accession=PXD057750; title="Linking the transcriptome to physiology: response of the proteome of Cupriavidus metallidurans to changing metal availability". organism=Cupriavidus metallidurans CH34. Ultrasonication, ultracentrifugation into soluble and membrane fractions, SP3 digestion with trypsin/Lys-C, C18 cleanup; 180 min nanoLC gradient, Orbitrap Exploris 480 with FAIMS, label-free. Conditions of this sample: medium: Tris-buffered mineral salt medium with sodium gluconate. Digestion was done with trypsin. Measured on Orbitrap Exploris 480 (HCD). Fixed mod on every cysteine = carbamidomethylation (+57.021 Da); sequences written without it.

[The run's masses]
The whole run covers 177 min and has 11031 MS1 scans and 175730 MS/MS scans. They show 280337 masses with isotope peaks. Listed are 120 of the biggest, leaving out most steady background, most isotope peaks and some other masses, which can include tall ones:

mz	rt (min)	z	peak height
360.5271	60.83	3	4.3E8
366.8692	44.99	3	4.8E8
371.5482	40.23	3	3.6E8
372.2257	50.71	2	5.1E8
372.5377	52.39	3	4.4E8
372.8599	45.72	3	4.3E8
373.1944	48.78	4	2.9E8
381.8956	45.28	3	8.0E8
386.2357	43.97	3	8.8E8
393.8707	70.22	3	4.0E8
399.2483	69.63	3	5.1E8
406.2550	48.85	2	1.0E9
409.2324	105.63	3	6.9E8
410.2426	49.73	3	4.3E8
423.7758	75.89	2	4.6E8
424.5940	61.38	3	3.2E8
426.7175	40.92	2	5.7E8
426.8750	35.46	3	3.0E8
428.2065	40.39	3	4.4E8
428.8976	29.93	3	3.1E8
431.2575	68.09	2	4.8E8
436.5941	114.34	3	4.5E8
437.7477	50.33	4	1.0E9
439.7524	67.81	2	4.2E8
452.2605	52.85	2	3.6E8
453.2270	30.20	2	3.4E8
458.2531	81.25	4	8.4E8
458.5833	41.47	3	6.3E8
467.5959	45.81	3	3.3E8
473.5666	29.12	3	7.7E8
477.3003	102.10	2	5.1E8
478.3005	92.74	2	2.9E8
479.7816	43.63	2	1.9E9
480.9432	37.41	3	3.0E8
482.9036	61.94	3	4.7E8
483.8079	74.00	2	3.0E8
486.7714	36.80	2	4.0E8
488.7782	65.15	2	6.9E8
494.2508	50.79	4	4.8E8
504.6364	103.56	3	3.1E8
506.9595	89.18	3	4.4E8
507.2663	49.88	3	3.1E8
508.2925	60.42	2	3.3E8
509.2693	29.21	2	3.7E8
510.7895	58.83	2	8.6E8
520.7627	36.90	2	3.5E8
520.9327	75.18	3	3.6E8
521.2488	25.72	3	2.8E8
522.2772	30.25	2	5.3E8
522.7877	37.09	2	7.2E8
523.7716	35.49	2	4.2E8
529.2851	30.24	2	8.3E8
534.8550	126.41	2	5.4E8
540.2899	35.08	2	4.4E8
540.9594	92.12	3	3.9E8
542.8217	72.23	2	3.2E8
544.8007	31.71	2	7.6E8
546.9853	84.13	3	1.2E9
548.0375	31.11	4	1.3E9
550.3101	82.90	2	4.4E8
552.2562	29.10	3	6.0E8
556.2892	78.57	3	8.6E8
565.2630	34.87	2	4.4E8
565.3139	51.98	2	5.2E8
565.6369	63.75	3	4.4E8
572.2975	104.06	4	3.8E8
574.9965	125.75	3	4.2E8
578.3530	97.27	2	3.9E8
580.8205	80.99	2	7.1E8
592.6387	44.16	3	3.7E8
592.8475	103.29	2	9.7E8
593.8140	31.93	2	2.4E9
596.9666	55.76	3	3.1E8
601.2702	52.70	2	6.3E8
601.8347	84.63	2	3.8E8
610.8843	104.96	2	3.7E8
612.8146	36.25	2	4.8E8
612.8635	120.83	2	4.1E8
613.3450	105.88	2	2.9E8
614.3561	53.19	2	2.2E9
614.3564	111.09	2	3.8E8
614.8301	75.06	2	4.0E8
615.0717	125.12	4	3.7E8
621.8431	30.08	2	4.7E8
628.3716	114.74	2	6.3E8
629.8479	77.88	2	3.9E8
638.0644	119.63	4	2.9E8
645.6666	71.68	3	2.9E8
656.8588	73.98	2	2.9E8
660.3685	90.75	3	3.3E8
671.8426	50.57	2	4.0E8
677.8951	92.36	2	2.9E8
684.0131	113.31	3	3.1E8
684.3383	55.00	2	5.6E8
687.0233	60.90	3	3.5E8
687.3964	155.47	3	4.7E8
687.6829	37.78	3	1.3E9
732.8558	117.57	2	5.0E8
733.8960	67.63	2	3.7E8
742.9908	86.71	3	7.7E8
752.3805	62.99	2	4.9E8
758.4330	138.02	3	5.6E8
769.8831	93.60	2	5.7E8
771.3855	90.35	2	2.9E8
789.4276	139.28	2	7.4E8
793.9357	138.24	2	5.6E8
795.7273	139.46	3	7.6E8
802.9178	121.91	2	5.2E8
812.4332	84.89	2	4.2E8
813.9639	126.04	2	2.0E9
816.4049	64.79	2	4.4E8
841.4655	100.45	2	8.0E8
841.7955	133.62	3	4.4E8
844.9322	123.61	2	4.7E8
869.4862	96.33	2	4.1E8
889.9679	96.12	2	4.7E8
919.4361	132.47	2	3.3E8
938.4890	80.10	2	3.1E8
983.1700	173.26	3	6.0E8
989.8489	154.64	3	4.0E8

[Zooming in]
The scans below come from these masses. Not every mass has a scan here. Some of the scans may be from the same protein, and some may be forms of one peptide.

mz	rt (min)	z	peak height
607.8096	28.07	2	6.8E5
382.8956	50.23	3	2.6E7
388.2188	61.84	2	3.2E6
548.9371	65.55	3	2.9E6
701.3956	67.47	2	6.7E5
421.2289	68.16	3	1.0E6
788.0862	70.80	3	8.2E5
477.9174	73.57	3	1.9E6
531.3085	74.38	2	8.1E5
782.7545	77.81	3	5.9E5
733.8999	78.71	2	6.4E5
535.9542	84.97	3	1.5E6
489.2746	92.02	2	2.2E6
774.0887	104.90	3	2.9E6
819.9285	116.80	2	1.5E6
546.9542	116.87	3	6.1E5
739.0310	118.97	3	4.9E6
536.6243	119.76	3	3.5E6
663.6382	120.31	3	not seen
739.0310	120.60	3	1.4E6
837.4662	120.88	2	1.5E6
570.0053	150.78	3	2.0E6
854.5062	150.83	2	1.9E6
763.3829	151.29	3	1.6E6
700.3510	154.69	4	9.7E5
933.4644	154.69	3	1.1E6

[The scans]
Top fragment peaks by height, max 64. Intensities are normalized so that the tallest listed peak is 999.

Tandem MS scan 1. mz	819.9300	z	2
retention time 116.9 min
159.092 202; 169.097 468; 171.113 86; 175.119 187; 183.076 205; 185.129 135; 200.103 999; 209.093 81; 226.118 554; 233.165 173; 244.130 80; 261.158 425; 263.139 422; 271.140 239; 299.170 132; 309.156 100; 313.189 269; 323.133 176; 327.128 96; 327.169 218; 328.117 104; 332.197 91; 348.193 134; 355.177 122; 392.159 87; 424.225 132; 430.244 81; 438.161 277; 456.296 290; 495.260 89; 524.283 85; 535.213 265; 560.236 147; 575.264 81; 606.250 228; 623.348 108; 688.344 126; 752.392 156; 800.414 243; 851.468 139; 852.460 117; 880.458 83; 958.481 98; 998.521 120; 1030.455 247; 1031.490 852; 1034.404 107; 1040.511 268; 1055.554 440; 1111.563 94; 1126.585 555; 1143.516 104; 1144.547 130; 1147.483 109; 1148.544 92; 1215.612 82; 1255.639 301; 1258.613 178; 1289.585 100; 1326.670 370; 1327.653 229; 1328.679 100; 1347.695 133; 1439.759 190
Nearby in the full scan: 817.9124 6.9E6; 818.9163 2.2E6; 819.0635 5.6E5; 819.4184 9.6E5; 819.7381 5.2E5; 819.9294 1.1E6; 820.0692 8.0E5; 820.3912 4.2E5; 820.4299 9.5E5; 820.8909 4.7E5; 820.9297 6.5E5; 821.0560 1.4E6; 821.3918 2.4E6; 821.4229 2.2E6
Rank 1: AQLAEAGFVEVFTTR - 99%
Peak annotations:
175.119	y1
183.076	b2-NH3
200.103	b2
313.189	b3
348.193	VFT internal
495.260	b5-H2O
524.283	y4
623.348	y5
752.392	y6
851.468	y7
998.521	y8
1055.554	y9
1126.585	y10
1255.639	y11
1326.670	y12
1439.759	y13

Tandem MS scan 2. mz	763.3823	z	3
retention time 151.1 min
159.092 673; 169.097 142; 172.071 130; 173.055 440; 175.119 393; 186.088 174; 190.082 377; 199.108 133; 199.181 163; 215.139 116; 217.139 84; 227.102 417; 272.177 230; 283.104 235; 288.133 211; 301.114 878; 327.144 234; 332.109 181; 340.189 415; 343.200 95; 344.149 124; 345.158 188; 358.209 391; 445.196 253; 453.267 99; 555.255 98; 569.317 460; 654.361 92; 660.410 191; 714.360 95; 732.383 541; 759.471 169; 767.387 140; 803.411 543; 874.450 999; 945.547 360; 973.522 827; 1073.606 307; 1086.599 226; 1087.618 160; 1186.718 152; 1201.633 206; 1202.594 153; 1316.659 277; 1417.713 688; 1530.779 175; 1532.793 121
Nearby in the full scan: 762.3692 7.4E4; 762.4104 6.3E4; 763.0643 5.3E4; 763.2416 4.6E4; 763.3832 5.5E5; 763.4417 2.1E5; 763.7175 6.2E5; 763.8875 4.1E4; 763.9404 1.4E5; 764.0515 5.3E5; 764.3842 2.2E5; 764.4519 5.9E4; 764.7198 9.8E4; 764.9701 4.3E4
Rank 1: DGQLGTWITDDIVAAYGSLHR - 99%
Peak annotations:
159.092	imm W
173.055	b2
175.119	y1
186.088	GQ internal
215.139	IT internal
283.104	b3-H2O
288.133	TW internal
301.114	b3
327.144	GTW-H2O internal
332.109	TDD internal
345.158	GTW internal
445.196	ITDD internal
569.317	y5
714.360	y6-H2O
732.383	y6
803.411	y7
874.450	y8
973.522	y9
1086.599	y10
1201.633	y11
1316.659	y12
1417.713	y13
1530.779	y14

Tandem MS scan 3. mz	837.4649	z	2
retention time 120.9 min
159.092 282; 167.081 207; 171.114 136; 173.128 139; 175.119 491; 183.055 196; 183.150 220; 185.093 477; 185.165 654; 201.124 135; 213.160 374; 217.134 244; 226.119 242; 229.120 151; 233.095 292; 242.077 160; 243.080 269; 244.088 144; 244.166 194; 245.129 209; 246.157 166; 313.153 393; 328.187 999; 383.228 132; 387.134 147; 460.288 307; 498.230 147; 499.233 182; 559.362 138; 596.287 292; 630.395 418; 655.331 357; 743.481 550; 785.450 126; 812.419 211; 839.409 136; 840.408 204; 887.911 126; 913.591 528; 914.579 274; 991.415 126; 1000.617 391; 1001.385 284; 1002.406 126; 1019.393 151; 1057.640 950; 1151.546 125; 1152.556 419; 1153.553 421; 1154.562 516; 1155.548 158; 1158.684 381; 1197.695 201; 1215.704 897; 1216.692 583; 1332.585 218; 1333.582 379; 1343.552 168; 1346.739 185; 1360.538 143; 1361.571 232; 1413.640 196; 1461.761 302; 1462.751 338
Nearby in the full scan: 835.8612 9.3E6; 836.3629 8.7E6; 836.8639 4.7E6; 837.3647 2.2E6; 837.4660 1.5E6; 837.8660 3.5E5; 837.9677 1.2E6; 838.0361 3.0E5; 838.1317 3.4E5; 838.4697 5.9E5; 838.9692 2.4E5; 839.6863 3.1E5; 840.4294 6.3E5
Rank 1: VLDMGTGSGILAVTIAR - 99%
Peak annotations:
171.114	GI internal
173.128	VT-CO internal
175.119	y1
185.165	a2
201.124	VT internal
213.160	b2
229.120	LD internal
246.157	y2
328.187	b3
460.288	y4
559.362	y5
630.395	y6
743.481	y7
913.591	y9
1000.617	y10
1057.640	y11
1158.684	y12
1197.695	y13-H2O
1215.704	y13
1346.739	y14
1461.761	y15

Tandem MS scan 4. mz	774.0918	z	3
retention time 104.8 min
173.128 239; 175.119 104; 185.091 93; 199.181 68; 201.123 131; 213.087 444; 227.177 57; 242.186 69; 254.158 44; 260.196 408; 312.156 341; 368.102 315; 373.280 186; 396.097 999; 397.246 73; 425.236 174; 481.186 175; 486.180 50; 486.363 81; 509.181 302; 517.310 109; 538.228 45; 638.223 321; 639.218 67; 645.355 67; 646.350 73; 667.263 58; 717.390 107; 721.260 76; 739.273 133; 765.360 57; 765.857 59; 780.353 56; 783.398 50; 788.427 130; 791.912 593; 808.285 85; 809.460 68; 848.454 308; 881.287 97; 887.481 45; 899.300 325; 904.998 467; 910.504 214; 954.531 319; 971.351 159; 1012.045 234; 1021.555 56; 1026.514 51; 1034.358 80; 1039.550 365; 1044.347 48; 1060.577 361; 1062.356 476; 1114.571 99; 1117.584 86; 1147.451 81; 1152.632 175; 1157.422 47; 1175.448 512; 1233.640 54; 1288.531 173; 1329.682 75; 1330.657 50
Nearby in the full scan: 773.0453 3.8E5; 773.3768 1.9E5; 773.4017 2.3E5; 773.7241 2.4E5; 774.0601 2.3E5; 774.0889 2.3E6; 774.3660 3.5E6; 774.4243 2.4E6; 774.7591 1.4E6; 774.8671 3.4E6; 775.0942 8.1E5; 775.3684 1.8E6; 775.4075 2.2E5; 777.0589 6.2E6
Rank 1: VTPDVLIPRPDTEVAAEASLAR - 99%
Peak annotations:
173.128	a2
175.119	y1
201.123	b2
312.156	PDV internal
425.236	PDVL internal
517.310	y5
646.350	y6
717.390	y7
783.398	y15-NH3^2+
788.427	y8
791.912	y15^2+
848.454	y16^2+
904.998	y17^2+
954.531	y18^2+
1012.045	y19^2+
1060.577	y20^2+
1117.584	y11

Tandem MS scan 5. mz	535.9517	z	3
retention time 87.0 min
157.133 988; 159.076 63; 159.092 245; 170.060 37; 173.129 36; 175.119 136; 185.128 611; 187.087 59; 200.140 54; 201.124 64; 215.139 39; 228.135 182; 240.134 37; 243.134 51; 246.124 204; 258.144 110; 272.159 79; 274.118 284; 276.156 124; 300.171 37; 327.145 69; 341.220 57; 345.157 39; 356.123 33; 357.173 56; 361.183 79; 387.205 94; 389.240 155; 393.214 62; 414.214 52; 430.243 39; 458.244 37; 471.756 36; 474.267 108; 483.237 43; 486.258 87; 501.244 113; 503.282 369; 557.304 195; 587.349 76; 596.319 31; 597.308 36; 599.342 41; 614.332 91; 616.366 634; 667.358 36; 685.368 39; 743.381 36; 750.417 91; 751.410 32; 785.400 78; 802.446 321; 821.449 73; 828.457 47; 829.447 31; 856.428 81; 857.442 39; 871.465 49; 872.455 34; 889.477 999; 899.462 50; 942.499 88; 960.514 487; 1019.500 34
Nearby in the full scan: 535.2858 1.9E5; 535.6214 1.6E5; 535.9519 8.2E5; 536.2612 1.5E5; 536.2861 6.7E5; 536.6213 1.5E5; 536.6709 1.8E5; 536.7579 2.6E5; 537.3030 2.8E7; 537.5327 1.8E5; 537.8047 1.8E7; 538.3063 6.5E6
Rank 1: RLTGEPMAYLIGER - 90%
Peak annotations:
175.119	y1
361.183	y3
474.267	y4
501.244	b9-H2O^2+
557.304	b5
587.349	y5
614.332	b11-H2O^2+
750.417	y6
785.400	b7
821.449	y7
856.428	b8
1019.500	b9

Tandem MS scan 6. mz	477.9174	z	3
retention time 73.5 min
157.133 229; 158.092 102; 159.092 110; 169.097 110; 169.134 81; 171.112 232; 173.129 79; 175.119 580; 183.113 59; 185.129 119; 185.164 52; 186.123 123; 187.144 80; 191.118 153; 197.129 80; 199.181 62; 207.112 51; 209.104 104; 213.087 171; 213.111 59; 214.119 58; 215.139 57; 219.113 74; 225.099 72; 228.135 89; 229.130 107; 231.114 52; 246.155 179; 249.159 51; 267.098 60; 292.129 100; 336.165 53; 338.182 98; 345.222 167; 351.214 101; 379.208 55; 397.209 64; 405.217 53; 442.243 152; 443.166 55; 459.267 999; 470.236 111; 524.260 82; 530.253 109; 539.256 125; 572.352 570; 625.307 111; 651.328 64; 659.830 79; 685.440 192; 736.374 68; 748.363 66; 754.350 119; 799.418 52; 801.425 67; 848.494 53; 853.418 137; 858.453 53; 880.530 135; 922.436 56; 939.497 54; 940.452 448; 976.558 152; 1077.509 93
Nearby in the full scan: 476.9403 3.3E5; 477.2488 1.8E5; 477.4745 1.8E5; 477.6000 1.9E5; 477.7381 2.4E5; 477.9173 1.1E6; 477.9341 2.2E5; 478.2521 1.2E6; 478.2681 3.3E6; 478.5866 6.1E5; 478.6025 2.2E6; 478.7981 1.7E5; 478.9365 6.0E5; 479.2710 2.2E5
Rank 1: LGLAHSVETWYR - 99%
Peak annotations:
158.092	y1-NH3
159.092	imm W
171.112	b2
175.119	y1
338.182	y2
379.208	GLAH internal
524.260	y3
530.253	y8-H2O^2+
539.256	y8^2+
625.307	y4
659.830	y11^2+
754.350	y5
853.418	y6
922.436	y7-H2O
940.452	y7
1077.509	y8

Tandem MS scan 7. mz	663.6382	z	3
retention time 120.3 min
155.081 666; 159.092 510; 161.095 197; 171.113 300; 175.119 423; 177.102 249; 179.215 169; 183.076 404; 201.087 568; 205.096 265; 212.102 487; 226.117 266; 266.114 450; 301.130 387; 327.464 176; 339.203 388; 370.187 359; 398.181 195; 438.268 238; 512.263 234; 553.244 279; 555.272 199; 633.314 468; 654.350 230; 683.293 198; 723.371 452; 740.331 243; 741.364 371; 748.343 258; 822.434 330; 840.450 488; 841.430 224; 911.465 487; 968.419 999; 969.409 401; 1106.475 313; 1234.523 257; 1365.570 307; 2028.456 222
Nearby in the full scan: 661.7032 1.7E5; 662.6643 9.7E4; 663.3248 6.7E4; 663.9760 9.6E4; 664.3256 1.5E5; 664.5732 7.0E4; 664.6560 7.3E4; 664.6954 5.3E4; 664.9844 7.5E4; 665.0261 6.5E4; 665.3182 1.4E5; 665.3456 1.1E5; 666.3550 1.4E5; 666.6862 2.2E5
Rank 1: PGGWLLMEHGYDQGAAMR - 90%
Peak annotations:
155.081	b2
159.092	imm W
175.119	y1
212.102	b3
301.130	GGW internal
370.187	a4
398.181	b4
553.244	y10^2+
633.314	y6
683.293	y12^2+
748.343	y7
968.419	y9
1234.523	y11
1365.570	y12

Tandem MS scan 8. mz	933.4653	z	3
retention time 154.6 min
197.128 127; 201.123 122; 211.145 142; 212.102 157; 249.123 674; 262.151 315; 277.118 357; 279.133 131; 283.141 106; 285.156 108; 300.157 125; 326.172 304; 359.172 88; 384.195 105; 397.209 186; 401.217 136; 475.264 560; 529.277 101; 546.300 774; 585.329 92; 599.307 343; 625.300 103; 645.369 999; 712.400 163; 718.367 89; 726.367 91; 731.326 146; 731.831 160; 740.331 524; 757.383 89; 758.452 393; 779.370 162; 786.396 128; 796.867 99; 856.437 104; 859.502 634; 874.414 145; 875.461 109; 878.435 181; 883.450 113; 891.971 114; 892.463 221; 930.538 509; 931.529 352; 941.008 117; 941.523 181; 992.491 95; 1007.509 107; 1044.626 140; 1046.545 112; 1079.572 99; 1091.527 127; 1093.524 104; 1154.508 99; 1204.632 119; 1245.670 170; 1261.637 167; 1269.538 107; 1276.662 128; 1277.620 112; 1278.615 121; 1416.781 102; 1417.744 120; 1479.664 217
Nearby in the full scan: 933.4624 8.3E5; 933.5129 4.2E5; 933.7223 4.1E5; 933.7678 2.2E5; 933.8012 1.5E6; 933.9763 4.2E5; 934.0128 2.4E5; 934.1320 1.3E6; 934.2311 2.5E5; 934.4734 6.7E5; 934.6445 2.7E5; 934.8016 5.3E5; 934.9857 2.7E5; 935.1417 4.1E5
Rank 1: FEPIDALTDHEDGLSDLATIVAGATAR - 90%
Peak annotations:
201.123	LS internal
211.145	PI internal
249.123	a2
277.118	b2
300.157	IDA internal
326.172	PID internal
397.209	PIDA internal
401.217	y4-NH3
475.264	y5
529.277	y6-NH3
546.300	y6
645.369	y7
758.452	y8
786.396	b7
859.502	y9
930.538	y10
1245.670	y13
1261.637	y25^2+

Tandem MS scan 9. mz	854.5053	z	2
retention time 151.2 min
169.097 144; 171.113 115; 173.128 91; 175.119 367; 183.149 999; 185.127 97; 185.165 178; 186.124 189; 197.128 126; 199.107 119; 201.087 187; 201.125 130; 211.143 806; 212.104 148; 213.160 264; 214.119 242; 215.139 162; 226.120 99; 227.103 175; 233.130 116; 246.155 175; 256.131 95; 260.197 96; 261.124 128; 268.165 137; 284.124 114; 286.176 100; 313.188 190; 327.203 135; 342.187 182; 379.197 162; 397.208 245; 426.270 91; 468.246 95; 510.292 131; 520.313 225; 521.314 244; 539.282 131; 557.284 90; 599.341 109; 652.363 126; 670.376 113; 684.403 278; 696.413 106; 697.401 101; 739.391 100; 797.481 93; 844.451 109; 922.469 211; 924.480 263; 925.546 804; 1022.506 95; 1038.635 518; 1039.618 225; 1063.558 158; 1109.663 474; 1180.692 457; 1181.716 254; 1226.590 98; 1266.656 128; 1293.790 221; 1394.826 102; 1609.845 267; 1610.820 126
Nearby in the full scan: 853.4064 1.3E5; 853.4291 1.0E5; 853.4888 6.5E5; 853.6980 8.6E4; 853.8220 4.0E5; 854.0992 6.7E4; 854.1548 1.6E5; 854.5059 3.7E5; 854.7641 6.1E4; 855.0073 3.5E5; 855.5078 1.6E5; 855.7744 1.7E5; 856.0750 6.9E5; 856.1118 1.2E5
Rank 1: EALTLAAIAGLPVLEAR - 99%
Peak annotations:
175.119	y1
201.087	b2
246.155	y2
268.165	GLP internal
286.176	a3
313.188	AIAG internal
327.203	AAIA internal
397.208	b4-H2O
510.292	b5-H2O
599.341	b6
652.363	b7-H2O
670.376	b7
684.403	y6
797.481	y7
925.546	y9
1038.635	y10
1109.663	y11
1180.692	y12
1293.790	y13
1394.826	y14

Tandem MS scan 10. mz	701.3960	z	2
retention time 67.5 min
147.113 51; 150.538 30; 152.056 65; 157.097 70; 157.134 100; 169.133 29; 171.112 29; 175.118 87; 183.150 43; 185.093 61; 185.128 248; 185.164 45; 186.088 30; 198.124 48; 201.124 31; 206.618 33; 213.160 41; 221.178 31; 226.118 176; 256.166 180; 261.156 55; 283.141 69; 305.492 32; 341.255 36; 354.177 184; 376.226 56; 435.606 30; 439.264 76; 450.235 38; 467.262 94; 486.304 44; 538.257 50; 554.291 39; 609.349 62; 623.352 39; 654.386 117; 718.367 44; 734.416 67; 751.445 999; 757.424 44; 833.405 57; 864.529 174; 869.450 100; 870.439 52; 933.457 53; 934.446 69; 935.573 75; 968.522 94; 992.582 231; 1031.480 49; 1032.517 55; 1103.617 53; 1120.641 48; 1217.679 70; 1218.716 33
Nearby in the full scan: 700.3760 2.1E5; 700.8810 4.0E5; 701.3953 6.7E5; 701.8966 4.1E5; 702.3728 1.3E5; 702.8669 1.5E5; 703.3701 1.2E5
Rank 1: PSPQGALPPAPTLR - 99%
Peak annotations:
157.097	a2
157.134	AL-CO internal
175.118	y1
185.093	b2
185.128	AL internal
186.088	QG internal
198.124	PQ-CO internal
226.118	PQ internal
283.141	PQG internal
354.177	PQGA internal
376.226	y7^2+
467.262	PQGAL internal
486.304	y4
538.257	b6
609.349	y12^2+
654.386	y6
734.416	y7-NH3
751.445	y7
864.529	y8
935.573	y9
992.582	y10
1103.617	y11-NH3
1120.641	y11
1217.679	y12

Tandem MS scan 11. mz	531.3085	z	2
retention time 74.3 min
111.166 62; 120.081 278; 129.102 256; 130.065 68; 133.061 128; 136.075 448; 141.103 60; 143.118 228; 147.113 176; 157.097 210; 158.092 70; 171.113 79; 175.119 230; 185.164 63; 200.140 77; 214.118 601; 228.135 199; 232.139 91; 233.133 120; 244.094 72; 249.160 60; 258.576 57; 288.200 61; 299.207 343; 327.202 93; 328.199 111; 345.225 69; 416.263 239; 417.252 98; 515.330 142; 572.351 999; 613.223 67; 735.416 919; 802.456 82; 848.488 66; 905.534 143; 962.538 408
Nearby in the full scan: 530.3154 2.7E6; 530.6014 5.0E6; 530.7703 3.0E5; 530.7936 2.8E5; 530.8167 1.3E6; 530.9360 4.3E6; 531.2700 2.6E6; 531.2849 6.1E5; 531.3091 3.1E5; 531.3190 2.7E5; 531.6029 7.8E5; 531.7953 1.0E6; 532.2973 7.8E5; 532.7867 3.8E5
Rank 1: VGGLYGVALGR - 99%
Peak annotations:
129.102	a2
136.075	imm Y
143.118	GL-CO internal
157.097	b2
158.092	y1-NH3
171.113	GL internal
175.119	y1
214.118	b3
228.135	GGL internal
232.139	y2
299.207	a4
327.202	b4
328.199	y3-NH3
345.225	y3
416.263	y4
515.330	y5
572.351	y6
735.416	y7
848.488	y8
962.538	y10

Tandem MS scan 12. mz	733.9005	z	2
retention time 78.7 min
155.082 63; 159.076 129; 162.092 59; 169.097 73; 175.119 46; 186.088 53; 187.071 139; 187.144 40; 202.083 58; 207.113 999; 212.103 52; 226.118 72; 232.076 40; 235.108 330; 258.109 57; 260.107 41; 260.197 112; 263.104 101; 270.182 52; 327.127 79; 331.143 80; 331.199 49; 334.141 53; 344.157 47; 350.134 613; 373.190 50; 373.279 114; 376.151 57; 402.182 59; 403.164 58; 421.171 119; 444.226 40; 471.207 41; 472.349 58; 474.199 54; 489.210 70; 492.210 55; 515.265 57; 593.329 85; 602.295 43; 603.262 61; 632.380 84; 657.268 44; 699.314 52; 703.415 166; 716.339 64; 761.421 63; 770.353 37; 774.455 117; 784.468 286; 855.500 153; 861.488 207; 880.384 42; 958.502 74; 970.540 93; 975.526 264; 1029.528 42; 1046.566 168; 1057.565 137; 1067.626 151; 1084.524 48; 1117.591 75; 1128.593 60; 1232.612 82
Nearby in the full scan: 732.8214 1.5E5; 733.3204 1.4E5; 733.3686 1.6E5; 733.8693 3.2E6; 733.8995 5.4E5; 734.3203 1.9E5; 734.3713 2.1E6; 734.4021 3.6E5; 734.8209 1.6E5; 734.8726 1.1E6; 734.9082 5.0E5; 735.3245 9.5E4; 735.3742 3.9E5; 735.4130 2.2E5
Rank 1: ALGPASDAPGLLAASR - 90%
Peak annotations:
175.119	y1
784.468	y8
855.500	y9
970.540	y10
1057.565	y11
1128.593	y12

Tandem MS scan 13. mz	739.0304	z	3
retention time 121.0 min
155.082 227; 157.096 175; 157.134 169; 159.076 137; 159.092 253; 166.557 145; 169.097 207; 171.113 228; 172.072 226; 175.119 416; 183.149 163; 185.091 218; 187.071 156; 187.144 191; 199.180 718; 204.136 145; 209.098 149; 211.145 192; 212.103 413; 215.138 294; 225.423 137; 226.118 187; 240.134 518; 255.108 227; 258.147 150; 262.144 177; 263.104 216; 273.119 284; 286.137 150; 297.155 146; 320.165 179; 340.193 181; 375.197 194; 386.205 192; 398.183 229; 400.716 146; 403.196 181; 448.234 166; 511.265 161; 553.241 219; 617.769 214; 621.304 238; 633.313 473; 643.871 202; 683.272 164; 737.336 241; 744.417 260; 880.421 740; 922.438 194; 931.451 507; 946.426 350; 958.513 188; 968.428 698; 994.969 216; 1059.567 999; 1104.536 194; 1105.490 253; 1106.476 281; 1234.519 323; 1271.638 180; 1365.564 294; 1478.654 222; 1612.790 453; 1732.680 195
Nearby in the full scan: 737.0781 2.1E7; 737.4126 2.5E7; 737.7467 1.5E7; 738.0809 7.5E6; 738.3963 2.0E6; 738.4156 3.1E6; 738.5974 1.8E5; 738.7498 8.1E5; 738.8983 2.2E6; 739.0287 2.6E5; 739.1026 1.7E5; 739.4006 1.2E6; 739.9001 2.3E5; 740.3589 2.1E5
Relative to scan 7, the neutral mass is about 226.18 Da heavier. Shared peaks include scan 7's y1, y6, y9, y10^2+, y11 and y12.
Rank 1: LLPGGWLLMEHGYDQGAAMR - 99%
Peak annotations:
159.092	imm W
175.119	y1
199.180	a2
212.103	PGG internal
398.183	PGGW internal
448.234	y4
511.265	PGGWL internal
553.241	y10^2+
617.769	y11^2+
633.313	y6
880.421	y15-H2O^2+
946.426	y17^2+
968.428	y9
994.969	y18^2+
1105.490	y10
1234.519	y11
1365.564	y12
1478.654	y13

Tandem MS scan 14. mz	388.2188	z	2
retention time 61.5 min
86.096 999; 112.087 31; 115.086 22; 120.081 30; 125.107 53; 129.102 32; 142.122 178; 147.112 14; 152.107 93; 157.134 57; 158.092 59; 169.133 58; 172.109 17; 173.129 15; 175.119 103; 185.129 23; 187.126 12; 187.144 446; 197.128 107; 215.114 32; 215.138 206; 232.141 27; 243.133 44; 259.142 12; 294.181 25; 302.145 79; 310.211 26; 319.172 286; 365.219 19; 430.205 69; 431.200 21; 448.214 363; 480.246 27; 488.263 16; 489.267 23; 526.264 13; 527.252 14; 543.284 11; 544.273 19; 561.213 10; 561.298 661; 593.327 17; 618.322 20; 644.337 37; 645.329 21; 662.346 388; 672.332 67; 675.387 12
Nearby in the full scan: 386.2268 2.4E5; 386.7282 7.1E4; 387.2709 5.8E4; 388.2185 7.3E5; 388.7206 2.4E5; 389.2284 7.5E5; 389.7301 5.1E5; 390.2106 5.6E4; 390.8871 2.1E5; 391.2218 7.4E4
Rank 1: ITLDSAR - 80% / anything else - 20%
Peak annotations:
86.096	imm L/I
112.087	imm R-NH3
158.092	y1-NH3
175.119	y1
187.144	a2
197.128	b2-H2O
215.138	b2
310.211	b3-H2O
430.205	y4-H2O
448.214	y4
543.284	y5-H2O
544.273	y5-NH3
561.298	y5
644.337	y6-H2O
662.346	y6

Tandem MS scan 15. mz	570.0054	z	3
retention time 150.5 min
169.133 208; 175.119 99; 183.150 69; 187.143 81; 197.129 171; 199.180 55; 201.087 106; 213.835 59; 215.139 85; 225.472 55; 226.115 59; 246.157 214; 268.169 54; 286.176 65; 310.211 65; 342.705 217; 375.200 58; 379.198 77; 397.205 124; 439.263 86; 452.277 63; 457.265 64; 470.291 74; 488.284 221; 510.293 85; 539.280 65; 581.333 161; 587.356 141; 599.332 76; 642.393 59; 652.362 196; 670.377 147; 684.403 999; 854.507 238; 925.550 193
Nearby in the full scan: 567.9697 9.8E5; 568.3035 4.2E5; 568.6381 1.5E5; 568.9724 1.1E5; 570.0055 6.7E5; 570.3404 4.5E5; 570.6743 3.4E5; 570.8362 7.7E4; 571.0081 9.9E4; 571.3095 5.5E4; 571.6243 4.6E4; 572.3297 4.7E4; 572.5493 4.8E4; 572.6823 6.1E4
The same neutral mass as scan 9, in a different charge state. The peaks in common include scan 9's b2, b6, b7, y1, y2, y6 and y9.
Rank 1: EALTLAAIAGLPVLEAR - 99%
Peak annotations:
169.133	PV-CO internal
175.119	y1
187.143	LT-CO internal
197.129	PV internal
201.087	b2
215.139	LT internal
246.157	y2
286.176	a3
310.211	LPV internal
342.705	y6^2+
375.200	y3
397.205	b4-H2O
488.284	y4
510.293	b5-H2O
581.333	b6-H2O
587.356	y5
599.332	b6
652.362	b7-H2O
670.377	b7
684.403	y6
854.507	b9
925.550	y9

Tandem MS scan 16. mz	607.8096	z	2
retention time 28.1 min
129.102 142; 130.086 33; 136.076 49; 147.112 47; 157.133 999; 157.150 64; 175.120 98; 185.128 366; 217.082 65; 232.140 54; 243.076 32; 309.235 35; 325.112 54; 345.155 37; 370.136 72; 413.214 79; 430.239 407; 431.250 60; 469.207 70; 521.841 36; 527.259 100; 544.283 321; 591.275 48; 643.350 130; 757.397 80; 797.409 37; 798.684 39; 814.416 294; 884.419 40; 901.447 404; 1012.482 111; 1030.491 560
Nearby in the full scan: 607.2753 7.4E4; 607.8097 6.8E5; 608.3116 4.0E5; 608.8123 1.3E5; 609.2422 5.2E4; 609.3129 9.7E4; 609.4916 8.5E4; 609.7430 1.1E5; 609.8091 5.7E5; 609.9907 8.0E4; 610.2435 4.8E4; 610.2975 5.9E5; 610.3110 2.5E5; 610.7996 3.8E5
Rank 1: AIESGNVNPTGR - 99%
Peak annotations:
157.133	a2
175.120	y1
185.128	b2
217.082	ES internal
232.140	y2
413.214	y4-NH3
430.239	y4
527.259	y5-NH3
544.283	y5
643.350	y6
757.397	y7
814.416	y8
884.419	y9-NH3
901.447	y9
1012.482	y10-H2O
1030.491	y10

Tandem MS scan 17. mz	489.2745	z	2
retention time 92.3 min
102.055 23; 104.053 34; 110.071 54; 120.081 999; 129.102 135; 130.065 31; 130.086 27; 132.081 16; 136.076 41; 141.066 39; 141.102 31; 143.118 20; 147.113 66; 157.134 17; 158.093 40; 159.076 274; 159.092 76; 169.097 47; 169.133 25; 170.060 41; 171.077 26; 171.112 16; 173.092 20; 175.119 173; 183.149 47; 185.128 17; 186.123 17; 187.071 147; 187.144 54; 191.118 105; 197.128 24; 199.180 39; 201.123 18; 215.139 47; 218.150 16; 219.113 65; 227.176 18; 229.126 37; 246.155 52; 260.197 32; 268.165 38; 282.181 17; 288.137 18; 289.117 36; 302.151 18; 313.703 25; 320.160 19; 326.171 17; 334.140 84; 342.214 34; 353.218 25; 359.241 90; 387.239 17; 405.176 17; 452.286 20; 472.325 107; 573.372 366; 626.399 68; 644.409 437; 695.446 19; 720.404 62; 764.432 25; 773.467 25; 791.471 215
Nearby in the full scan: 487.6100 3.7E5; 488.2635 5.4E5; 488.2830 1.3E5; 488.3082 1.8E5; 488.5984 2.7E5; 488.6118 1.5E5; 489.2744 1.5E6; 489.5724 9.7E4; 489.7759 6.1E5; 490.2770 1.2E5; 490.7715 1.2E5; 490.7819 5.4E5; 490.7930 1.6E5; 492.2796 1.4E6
Rank 1: DAFATLLAR - 99%
Peak annotations:
120.081	imm F
157.134	LA-CO internal
158.093	y1-NH3
159.076	a2
173.092	AT internal
175.119	y1
185.128	LA internal
187.071	b2
187.144	TL-CO internal
191.118	AF-CO internal
197.128	TL-H2O internal
199.180	LL-CO internal
215.139	TL internal
219.113	AF internal
227.176	LL internal
229.126	y2-NH3
246.155	y2
302.151	FAT-H2O internal
313.703	y6-H2O^2+
320.160	FAT internal
334.140	b3
342.214	y3-NH3
359.241	y3
387.239	y7-H2O^2+
405.176	b4
472.325	y4
573.372	y5
626.399	y6-H2O
644.409	y6
773.467	y7-H2O
791.471	y7

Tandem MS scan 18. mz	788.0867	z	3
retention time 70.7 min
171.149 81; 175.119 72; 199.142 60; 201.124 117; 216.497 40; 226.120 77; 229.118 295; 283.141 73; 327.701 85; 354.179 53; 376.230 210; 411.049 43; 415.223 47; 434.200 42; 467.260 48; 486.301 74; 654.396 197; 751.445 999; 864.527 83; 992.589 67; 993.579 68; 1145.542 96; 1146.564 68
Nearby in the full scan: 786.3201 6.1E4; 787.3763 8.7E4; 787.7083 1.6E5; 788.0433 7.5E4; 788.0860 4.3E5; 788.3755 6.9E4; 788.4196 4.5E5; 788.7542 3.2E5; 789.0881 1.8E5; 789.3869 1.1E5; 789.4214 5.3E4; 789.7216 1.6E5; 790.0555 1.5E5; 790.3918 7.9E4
Compared with scan 10, the neutral mass is about 960.46 Da heavier. Shared peaks include that scan's y1, y4, y6, y7, y7^2+, y8 and y10. Moved by the same mass: that scan's b2 to 1145.542 (b11 here).
Rank 1: VEVSSKPM(ox)SPSPQGALPPAPTLR - 85% / anything else - 15%
Peak annotations:
175.119	y1
201.124	a2
226.120	PQ internal
229.118	b2
283.141	PQG internal
327.701	y6^2+
354.179	PQGA internal
376.230	y7^2+
415.223	b4
467.260	PQGAL internal
486.301	y4
654.396	y6
751.445	y7
864.527	y8
992.589	y10
1145.542	b11

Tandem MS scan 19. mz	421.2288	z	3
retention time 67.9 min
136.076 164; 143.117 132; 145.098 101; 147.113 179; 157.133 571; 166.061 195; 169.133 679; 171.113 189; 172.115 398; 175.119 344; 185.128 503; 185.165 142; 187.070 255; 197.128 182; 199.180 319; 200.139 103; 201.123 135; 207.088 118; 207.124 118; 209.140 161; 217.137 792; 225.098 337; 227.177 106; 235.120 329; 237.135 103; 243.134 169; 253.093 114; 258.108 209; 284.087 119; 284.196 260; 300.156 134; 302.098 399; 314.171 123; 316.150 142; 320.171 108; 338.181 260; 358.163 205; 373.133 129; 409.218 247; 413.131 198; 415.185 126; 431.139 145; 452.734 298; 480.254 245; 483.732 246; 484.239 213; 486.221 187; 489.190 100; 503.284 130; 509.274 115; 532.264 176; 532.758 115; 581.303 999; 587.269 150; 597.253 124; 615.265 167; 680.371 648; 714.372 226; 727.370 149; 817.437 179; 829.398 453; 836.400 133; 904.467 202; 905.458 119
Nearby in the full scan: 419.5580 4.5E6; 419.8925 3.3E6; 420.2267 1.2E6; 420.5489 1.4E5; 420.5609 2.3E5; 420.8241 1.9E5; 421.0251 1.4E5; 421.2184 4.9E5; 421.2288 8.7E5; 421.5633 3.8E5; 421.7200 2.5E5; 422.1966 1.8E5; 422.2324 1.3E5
Rank 1: MLLSHVTGFTR - 99%
Peak annotations:
175.119	y1
217.137	a2
320.171	LSH-H2O internal
338.181	LSH internal
409.218	y7^2+
452.734	y8^2+
480.254	y4
509.274	y9^2+
581.303	y5
680.371	y6
817.437	y7
904.467	y8

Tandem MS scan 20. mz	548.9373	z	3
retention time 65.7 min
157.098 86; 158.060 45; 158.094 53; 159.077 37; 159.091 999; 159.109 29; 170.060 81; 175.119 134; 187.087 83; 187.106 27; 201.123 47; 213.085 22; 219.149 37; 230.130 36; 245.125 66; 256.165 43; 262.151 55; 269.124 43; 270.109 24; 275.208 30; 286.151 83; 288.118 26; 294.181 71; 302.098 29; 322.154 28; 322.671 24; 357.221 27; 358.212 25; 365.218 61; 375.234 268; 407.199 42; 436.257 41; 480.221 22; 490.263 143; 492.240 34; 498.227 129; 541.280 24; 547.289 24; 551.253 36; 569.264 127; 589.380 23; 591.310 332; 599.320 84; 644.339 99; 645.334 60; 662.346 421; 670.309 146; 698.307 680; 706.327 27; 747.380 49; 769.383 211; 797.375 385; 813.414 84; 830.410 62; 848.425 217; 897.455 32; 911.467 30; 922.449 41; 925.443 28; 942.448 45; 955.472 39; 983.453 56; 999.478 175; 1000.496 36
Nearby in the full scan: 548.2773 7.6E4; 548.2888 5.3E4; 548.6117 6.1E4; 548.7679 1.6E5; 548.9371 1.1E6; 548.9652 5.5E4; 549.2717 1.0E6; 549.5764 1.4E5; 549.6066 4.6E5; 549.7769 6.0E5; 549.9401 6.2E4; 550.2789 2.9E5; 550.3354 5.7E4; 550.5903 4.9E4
Rank 1: ERPDAEVWATDISR - 99%
Peak annotations:
158.094	y1-NH3
159.091	imm W
175.119	y1
201.123	IS internal
213.085	PD internal
245.125	y2-NH3
262.151	y2
269.124	b2-NH3
270.109	ATD-H2O internal
286.151	b2
288.118	ATD internal
322.671	y6-H2O^2+
357.221	y3-H2O
358.212	y3-NH3
375.234	y3
480.221	b4-H2O
490.263	y4
492.240	b8^2+
498.227	b4
551.253	b5-H2O
569.264	b5
591.310	y5
644.339	y6-H2O
662.346	y6
698.307	b6
769.383	a7
797.375	b7
830.410	y7-H2O
848.425	y7
983.453	b8

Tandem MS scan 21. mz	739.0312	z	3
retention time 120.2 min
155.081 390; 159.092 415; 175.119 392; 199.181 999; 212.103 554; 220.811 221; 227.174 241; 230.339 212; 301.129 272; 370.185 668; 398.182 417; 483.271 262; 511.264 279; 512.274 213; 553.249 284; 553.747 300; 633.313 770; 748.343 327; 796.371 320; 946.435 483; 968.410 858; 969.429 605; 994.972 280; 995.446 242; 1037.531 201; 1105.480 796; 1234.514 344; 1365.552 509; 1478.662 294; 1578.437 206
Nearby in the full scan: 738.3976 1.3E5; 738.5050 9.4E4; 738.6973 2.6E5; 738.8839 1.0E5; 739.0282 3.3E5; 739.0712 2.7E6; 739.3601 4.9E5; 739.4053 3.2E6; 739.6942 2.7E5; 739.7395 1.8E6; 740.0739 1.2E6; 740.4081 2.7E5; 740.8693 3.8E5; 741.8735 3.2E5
The same precursor as scan 13. Shared peaks include that scan's y9, y10, y10^2+, y11, y12, y13, y17^2+ and y18^2+.
Rank 1: LLPGGWLLMEHGYDQGAAMR - 99%
Peak annotations:
155.081	PG internal
159.092	imm W
175.119	y1
199.181	a2
212.103	PGG internal
227.174	b2
301.129	GGW internal
398.182	PGGW internal
511.264	PGGWL internal
553.249	y10^2+
553.747	y10^2+ M+1
633.313	y6
748.343	y7
796.371	y14^2+
946.435	y17^2+
968.410	y9
994.972	y18^2+
1105.480	y10
1234.514	y11
1365.552	y12
1478.662	y13

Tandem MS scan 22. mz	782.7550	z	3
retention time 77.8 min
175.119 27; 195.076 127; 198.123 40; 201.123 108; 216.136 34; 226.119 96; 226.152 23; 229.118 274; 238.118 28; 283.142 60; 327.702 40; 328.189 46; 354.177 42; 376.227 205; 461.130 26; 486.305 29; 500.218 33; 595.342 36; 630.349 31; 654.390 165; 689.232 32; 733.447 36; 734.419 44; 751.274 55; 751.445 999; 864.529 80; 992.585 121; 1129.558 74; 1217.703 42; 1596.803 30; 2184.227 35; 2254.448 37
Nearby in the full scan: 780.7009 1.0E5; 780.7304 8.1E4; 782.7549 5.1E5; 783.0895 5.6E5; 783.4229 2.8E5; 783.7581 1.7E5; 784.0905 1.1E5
Compared with scan 18, the neutral mass is about 16.00 Da lighter. Recurring here: that scan's y1, y4, y6, y6^2+, y7, y7^2+, y8 and y10. Moved by the same mass: scan 18's b11 to 1129.558.
Rank 1: VEVSSKPMSPSPQGALPPAPTLR - 90%
Peak annotations:
175.119	y1
198.123	PQ-CO internal
201.123	a2
216.136	SK internal
226.119	PQ internal
229.118	b2
283.142	PQG internal
327.702	y6^2+
328.189	b3
354.177	PQGA internal
376.227	y7^2+
486.305	y4
500.218	PMSPS internal
630.349	b6
654.390	y6
734.419	y7-NH3
751.445	y7
864.529	y8
992.585	y10
1129.558	b11
1217.703	y12

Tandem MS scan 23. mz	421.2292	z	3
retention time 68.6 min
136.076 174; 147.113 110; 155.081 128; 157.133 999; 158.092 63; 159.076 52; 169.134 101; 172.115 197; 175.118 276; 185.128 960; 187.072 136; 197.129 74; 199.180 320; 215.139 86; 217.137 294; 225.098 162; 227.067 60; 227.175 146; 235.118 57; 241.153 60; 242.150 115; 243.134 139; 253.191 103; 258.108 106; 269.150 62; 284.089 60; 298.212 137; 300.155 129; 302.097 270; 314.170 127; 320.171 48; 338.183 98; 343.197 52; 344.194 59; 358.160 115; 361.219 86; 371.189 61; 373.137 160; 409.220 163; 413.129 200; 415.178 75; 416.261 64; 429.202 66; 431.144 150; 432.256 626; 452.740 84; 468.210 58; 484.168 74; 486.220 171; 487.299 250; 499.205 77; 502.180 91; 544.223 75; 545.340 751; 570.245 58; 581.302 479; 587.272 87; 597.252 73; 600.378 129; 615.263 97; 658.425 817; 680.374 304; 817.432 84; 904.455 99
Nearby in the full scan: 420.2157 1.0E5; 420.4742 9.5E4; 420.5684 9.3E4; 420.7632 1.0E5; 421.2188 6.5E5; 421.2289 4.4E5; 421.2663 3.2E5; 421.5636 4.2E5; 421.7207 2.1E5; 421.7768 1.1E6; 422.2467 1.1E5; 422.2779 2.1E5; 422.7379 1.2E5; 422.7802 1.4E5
The same precursor as scan 19. Shared peaks include scan 19's y1, y5, y6, y7, y7^2+, y8 and y8^2+.
Rank 1: MLLSHVTGFTR - 99%
Peak annotations:
158.092	y1-NH3
175.118	y1
217.137	a2
409.220	y7^2+
452.740	y8^2+
581.302	y5
680.374	y6
817.432	y7
904.455	y8

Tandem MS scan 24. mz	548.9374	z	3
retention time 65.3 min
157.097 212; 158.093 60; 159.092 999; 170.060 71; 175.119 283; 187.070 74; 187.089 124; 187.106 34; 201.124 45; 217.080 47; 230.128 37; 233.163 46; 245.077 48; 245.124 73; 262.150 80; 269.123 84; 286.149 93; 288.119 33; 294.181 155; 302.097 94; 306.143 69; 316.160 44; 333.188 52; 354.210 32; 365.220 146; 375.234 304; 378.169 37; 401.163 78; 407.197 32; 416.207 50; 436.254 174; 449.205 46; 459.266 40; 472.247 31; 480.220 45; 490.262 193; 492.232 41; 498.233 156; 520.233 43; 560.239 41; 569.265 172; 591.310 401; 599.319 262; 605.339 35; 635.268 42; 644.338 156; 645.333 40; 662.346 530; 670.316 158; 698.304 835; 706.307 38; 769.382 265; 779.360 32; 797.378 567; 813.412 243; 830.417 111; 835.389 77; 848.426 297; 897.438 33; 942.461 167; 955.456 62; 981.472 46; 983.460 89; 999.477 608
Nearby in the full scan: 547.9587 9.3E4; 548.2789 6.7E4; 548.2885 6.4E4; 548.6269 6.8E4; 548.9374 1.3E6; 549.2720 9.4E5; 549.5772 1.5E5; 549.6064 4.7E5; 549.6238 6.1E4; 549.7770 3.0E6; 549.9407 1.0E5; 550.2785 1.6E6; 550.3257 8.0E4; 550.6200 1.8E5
Same precursor as scan 20 and at about the same time. Recurring here: that scan's b8^2+, y1, y2, y3, y4, y5, y6 and y7.
Rank 1: ERPDAEVWATDISR - 99%
Peak annotations:
158.093	y1-NH3
159.092	imm W
175.119	y1
187.070	DA internal
201.124	IS internal
217.080	TD internal
245.124	y2-NH3
262.150	y2
269.123	b2-NH3
286.149	b2
288.119	ATD internal
375.234	y3
416.207	y7-NH3^2+
472.247	y4-H2O
480.220	b4-H2O
490.262	y4
492.232	b8^2+
498.233	b4
569.265	b5
591.310	y5
644.338	y6-H2O
662.346	y6
670.316	a6
698.304	b6
769.382	a7
779.360	b7-H2O
797.378	b7
830.417	y7-H2O
848.426	y7
955.456	a8
983.460	b8

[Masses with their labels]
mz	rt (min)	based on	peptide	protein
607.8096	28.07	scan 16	AIESGNVNPTGR	ldh
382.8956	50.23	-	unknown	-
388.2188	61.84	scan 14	ITLDSAR (uncertain)	ldh, if the peptide is right
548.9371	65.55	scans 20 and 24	ERPDAEVWATDISR	prmC
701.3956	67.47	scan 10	PSPQGALPPAPTLR	prmC
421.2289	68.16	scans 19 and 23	MLLSHVTGFTR	prmC
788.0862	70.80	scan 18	VEVSSKPM(ox)SPSPQGALPPAPTLR	prmC
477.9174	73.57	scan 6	LGLAHSVETWYR	aat
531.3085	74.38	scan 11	VGGLYGVALGR	aat
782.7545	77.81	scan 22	VEVSSKPMSPSPQGALPPAPTLR	prmC
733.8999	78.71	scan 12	ALGPASDAPGLLAASR	aat
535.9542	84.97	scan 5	RLTGEPMAYLIGER	prmC
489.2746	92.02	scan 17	DAFATLLAR	prmC
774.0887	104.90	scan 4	VTPDVLIPRPDTEVAAEASLAR	prmC
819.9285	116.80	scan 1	AQLAEAGFVEVFTTR	prmC
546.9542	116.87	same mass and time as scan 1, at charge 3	AQLAEAGFVEVFTTR	prmC
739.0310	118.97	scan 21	LLPGGWLLMEHGYDQGAAMR	prmC
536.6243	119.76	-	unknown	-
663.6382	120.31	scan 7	PGGWLLMEHGYDQGAAMR	prmC
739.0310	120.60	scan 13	LLPGGWLLMEHGYDQGAAMR	prmC
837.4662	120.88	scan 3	VLDMGTGSGILAVTIAR	prmC
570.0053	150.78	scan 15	EALTLAAIAGLPVLEAR	prmC
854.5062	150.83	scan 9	EALTLAAIAGLPVLEAR	prmC
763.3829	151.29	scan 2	DGQLGTWITDDIVAAYGSLHR	aat
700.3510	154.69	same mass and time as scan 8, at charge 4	FEPIDALTDHEDGLSDLATIVAGATAR	prmC
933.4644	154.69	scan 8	FEPIDALTDHEDGLSDLATIVAGATAR	prmC

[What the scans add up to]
- Scans 1, 3, 4, 5, 7, 8, 9, 10, 13, 15, 17, 18, 19, 20, 21, 22, 23 and 24: 13 peptides of Release factor glutamine methyltransferase (prmC, Q1LIF1). These scans cover residues 17-67, 84-106, 115-136, 145-175 and 234-295 of its 310 residues.
- Scans 2, 6, 11 and 12: 4 peptides of Leucyl/phenylalanyl-tRNA--protein transferase (aat, Q1LP24). These scans cover residues 17-32, 113-145 and 149-159 of its 249 residues.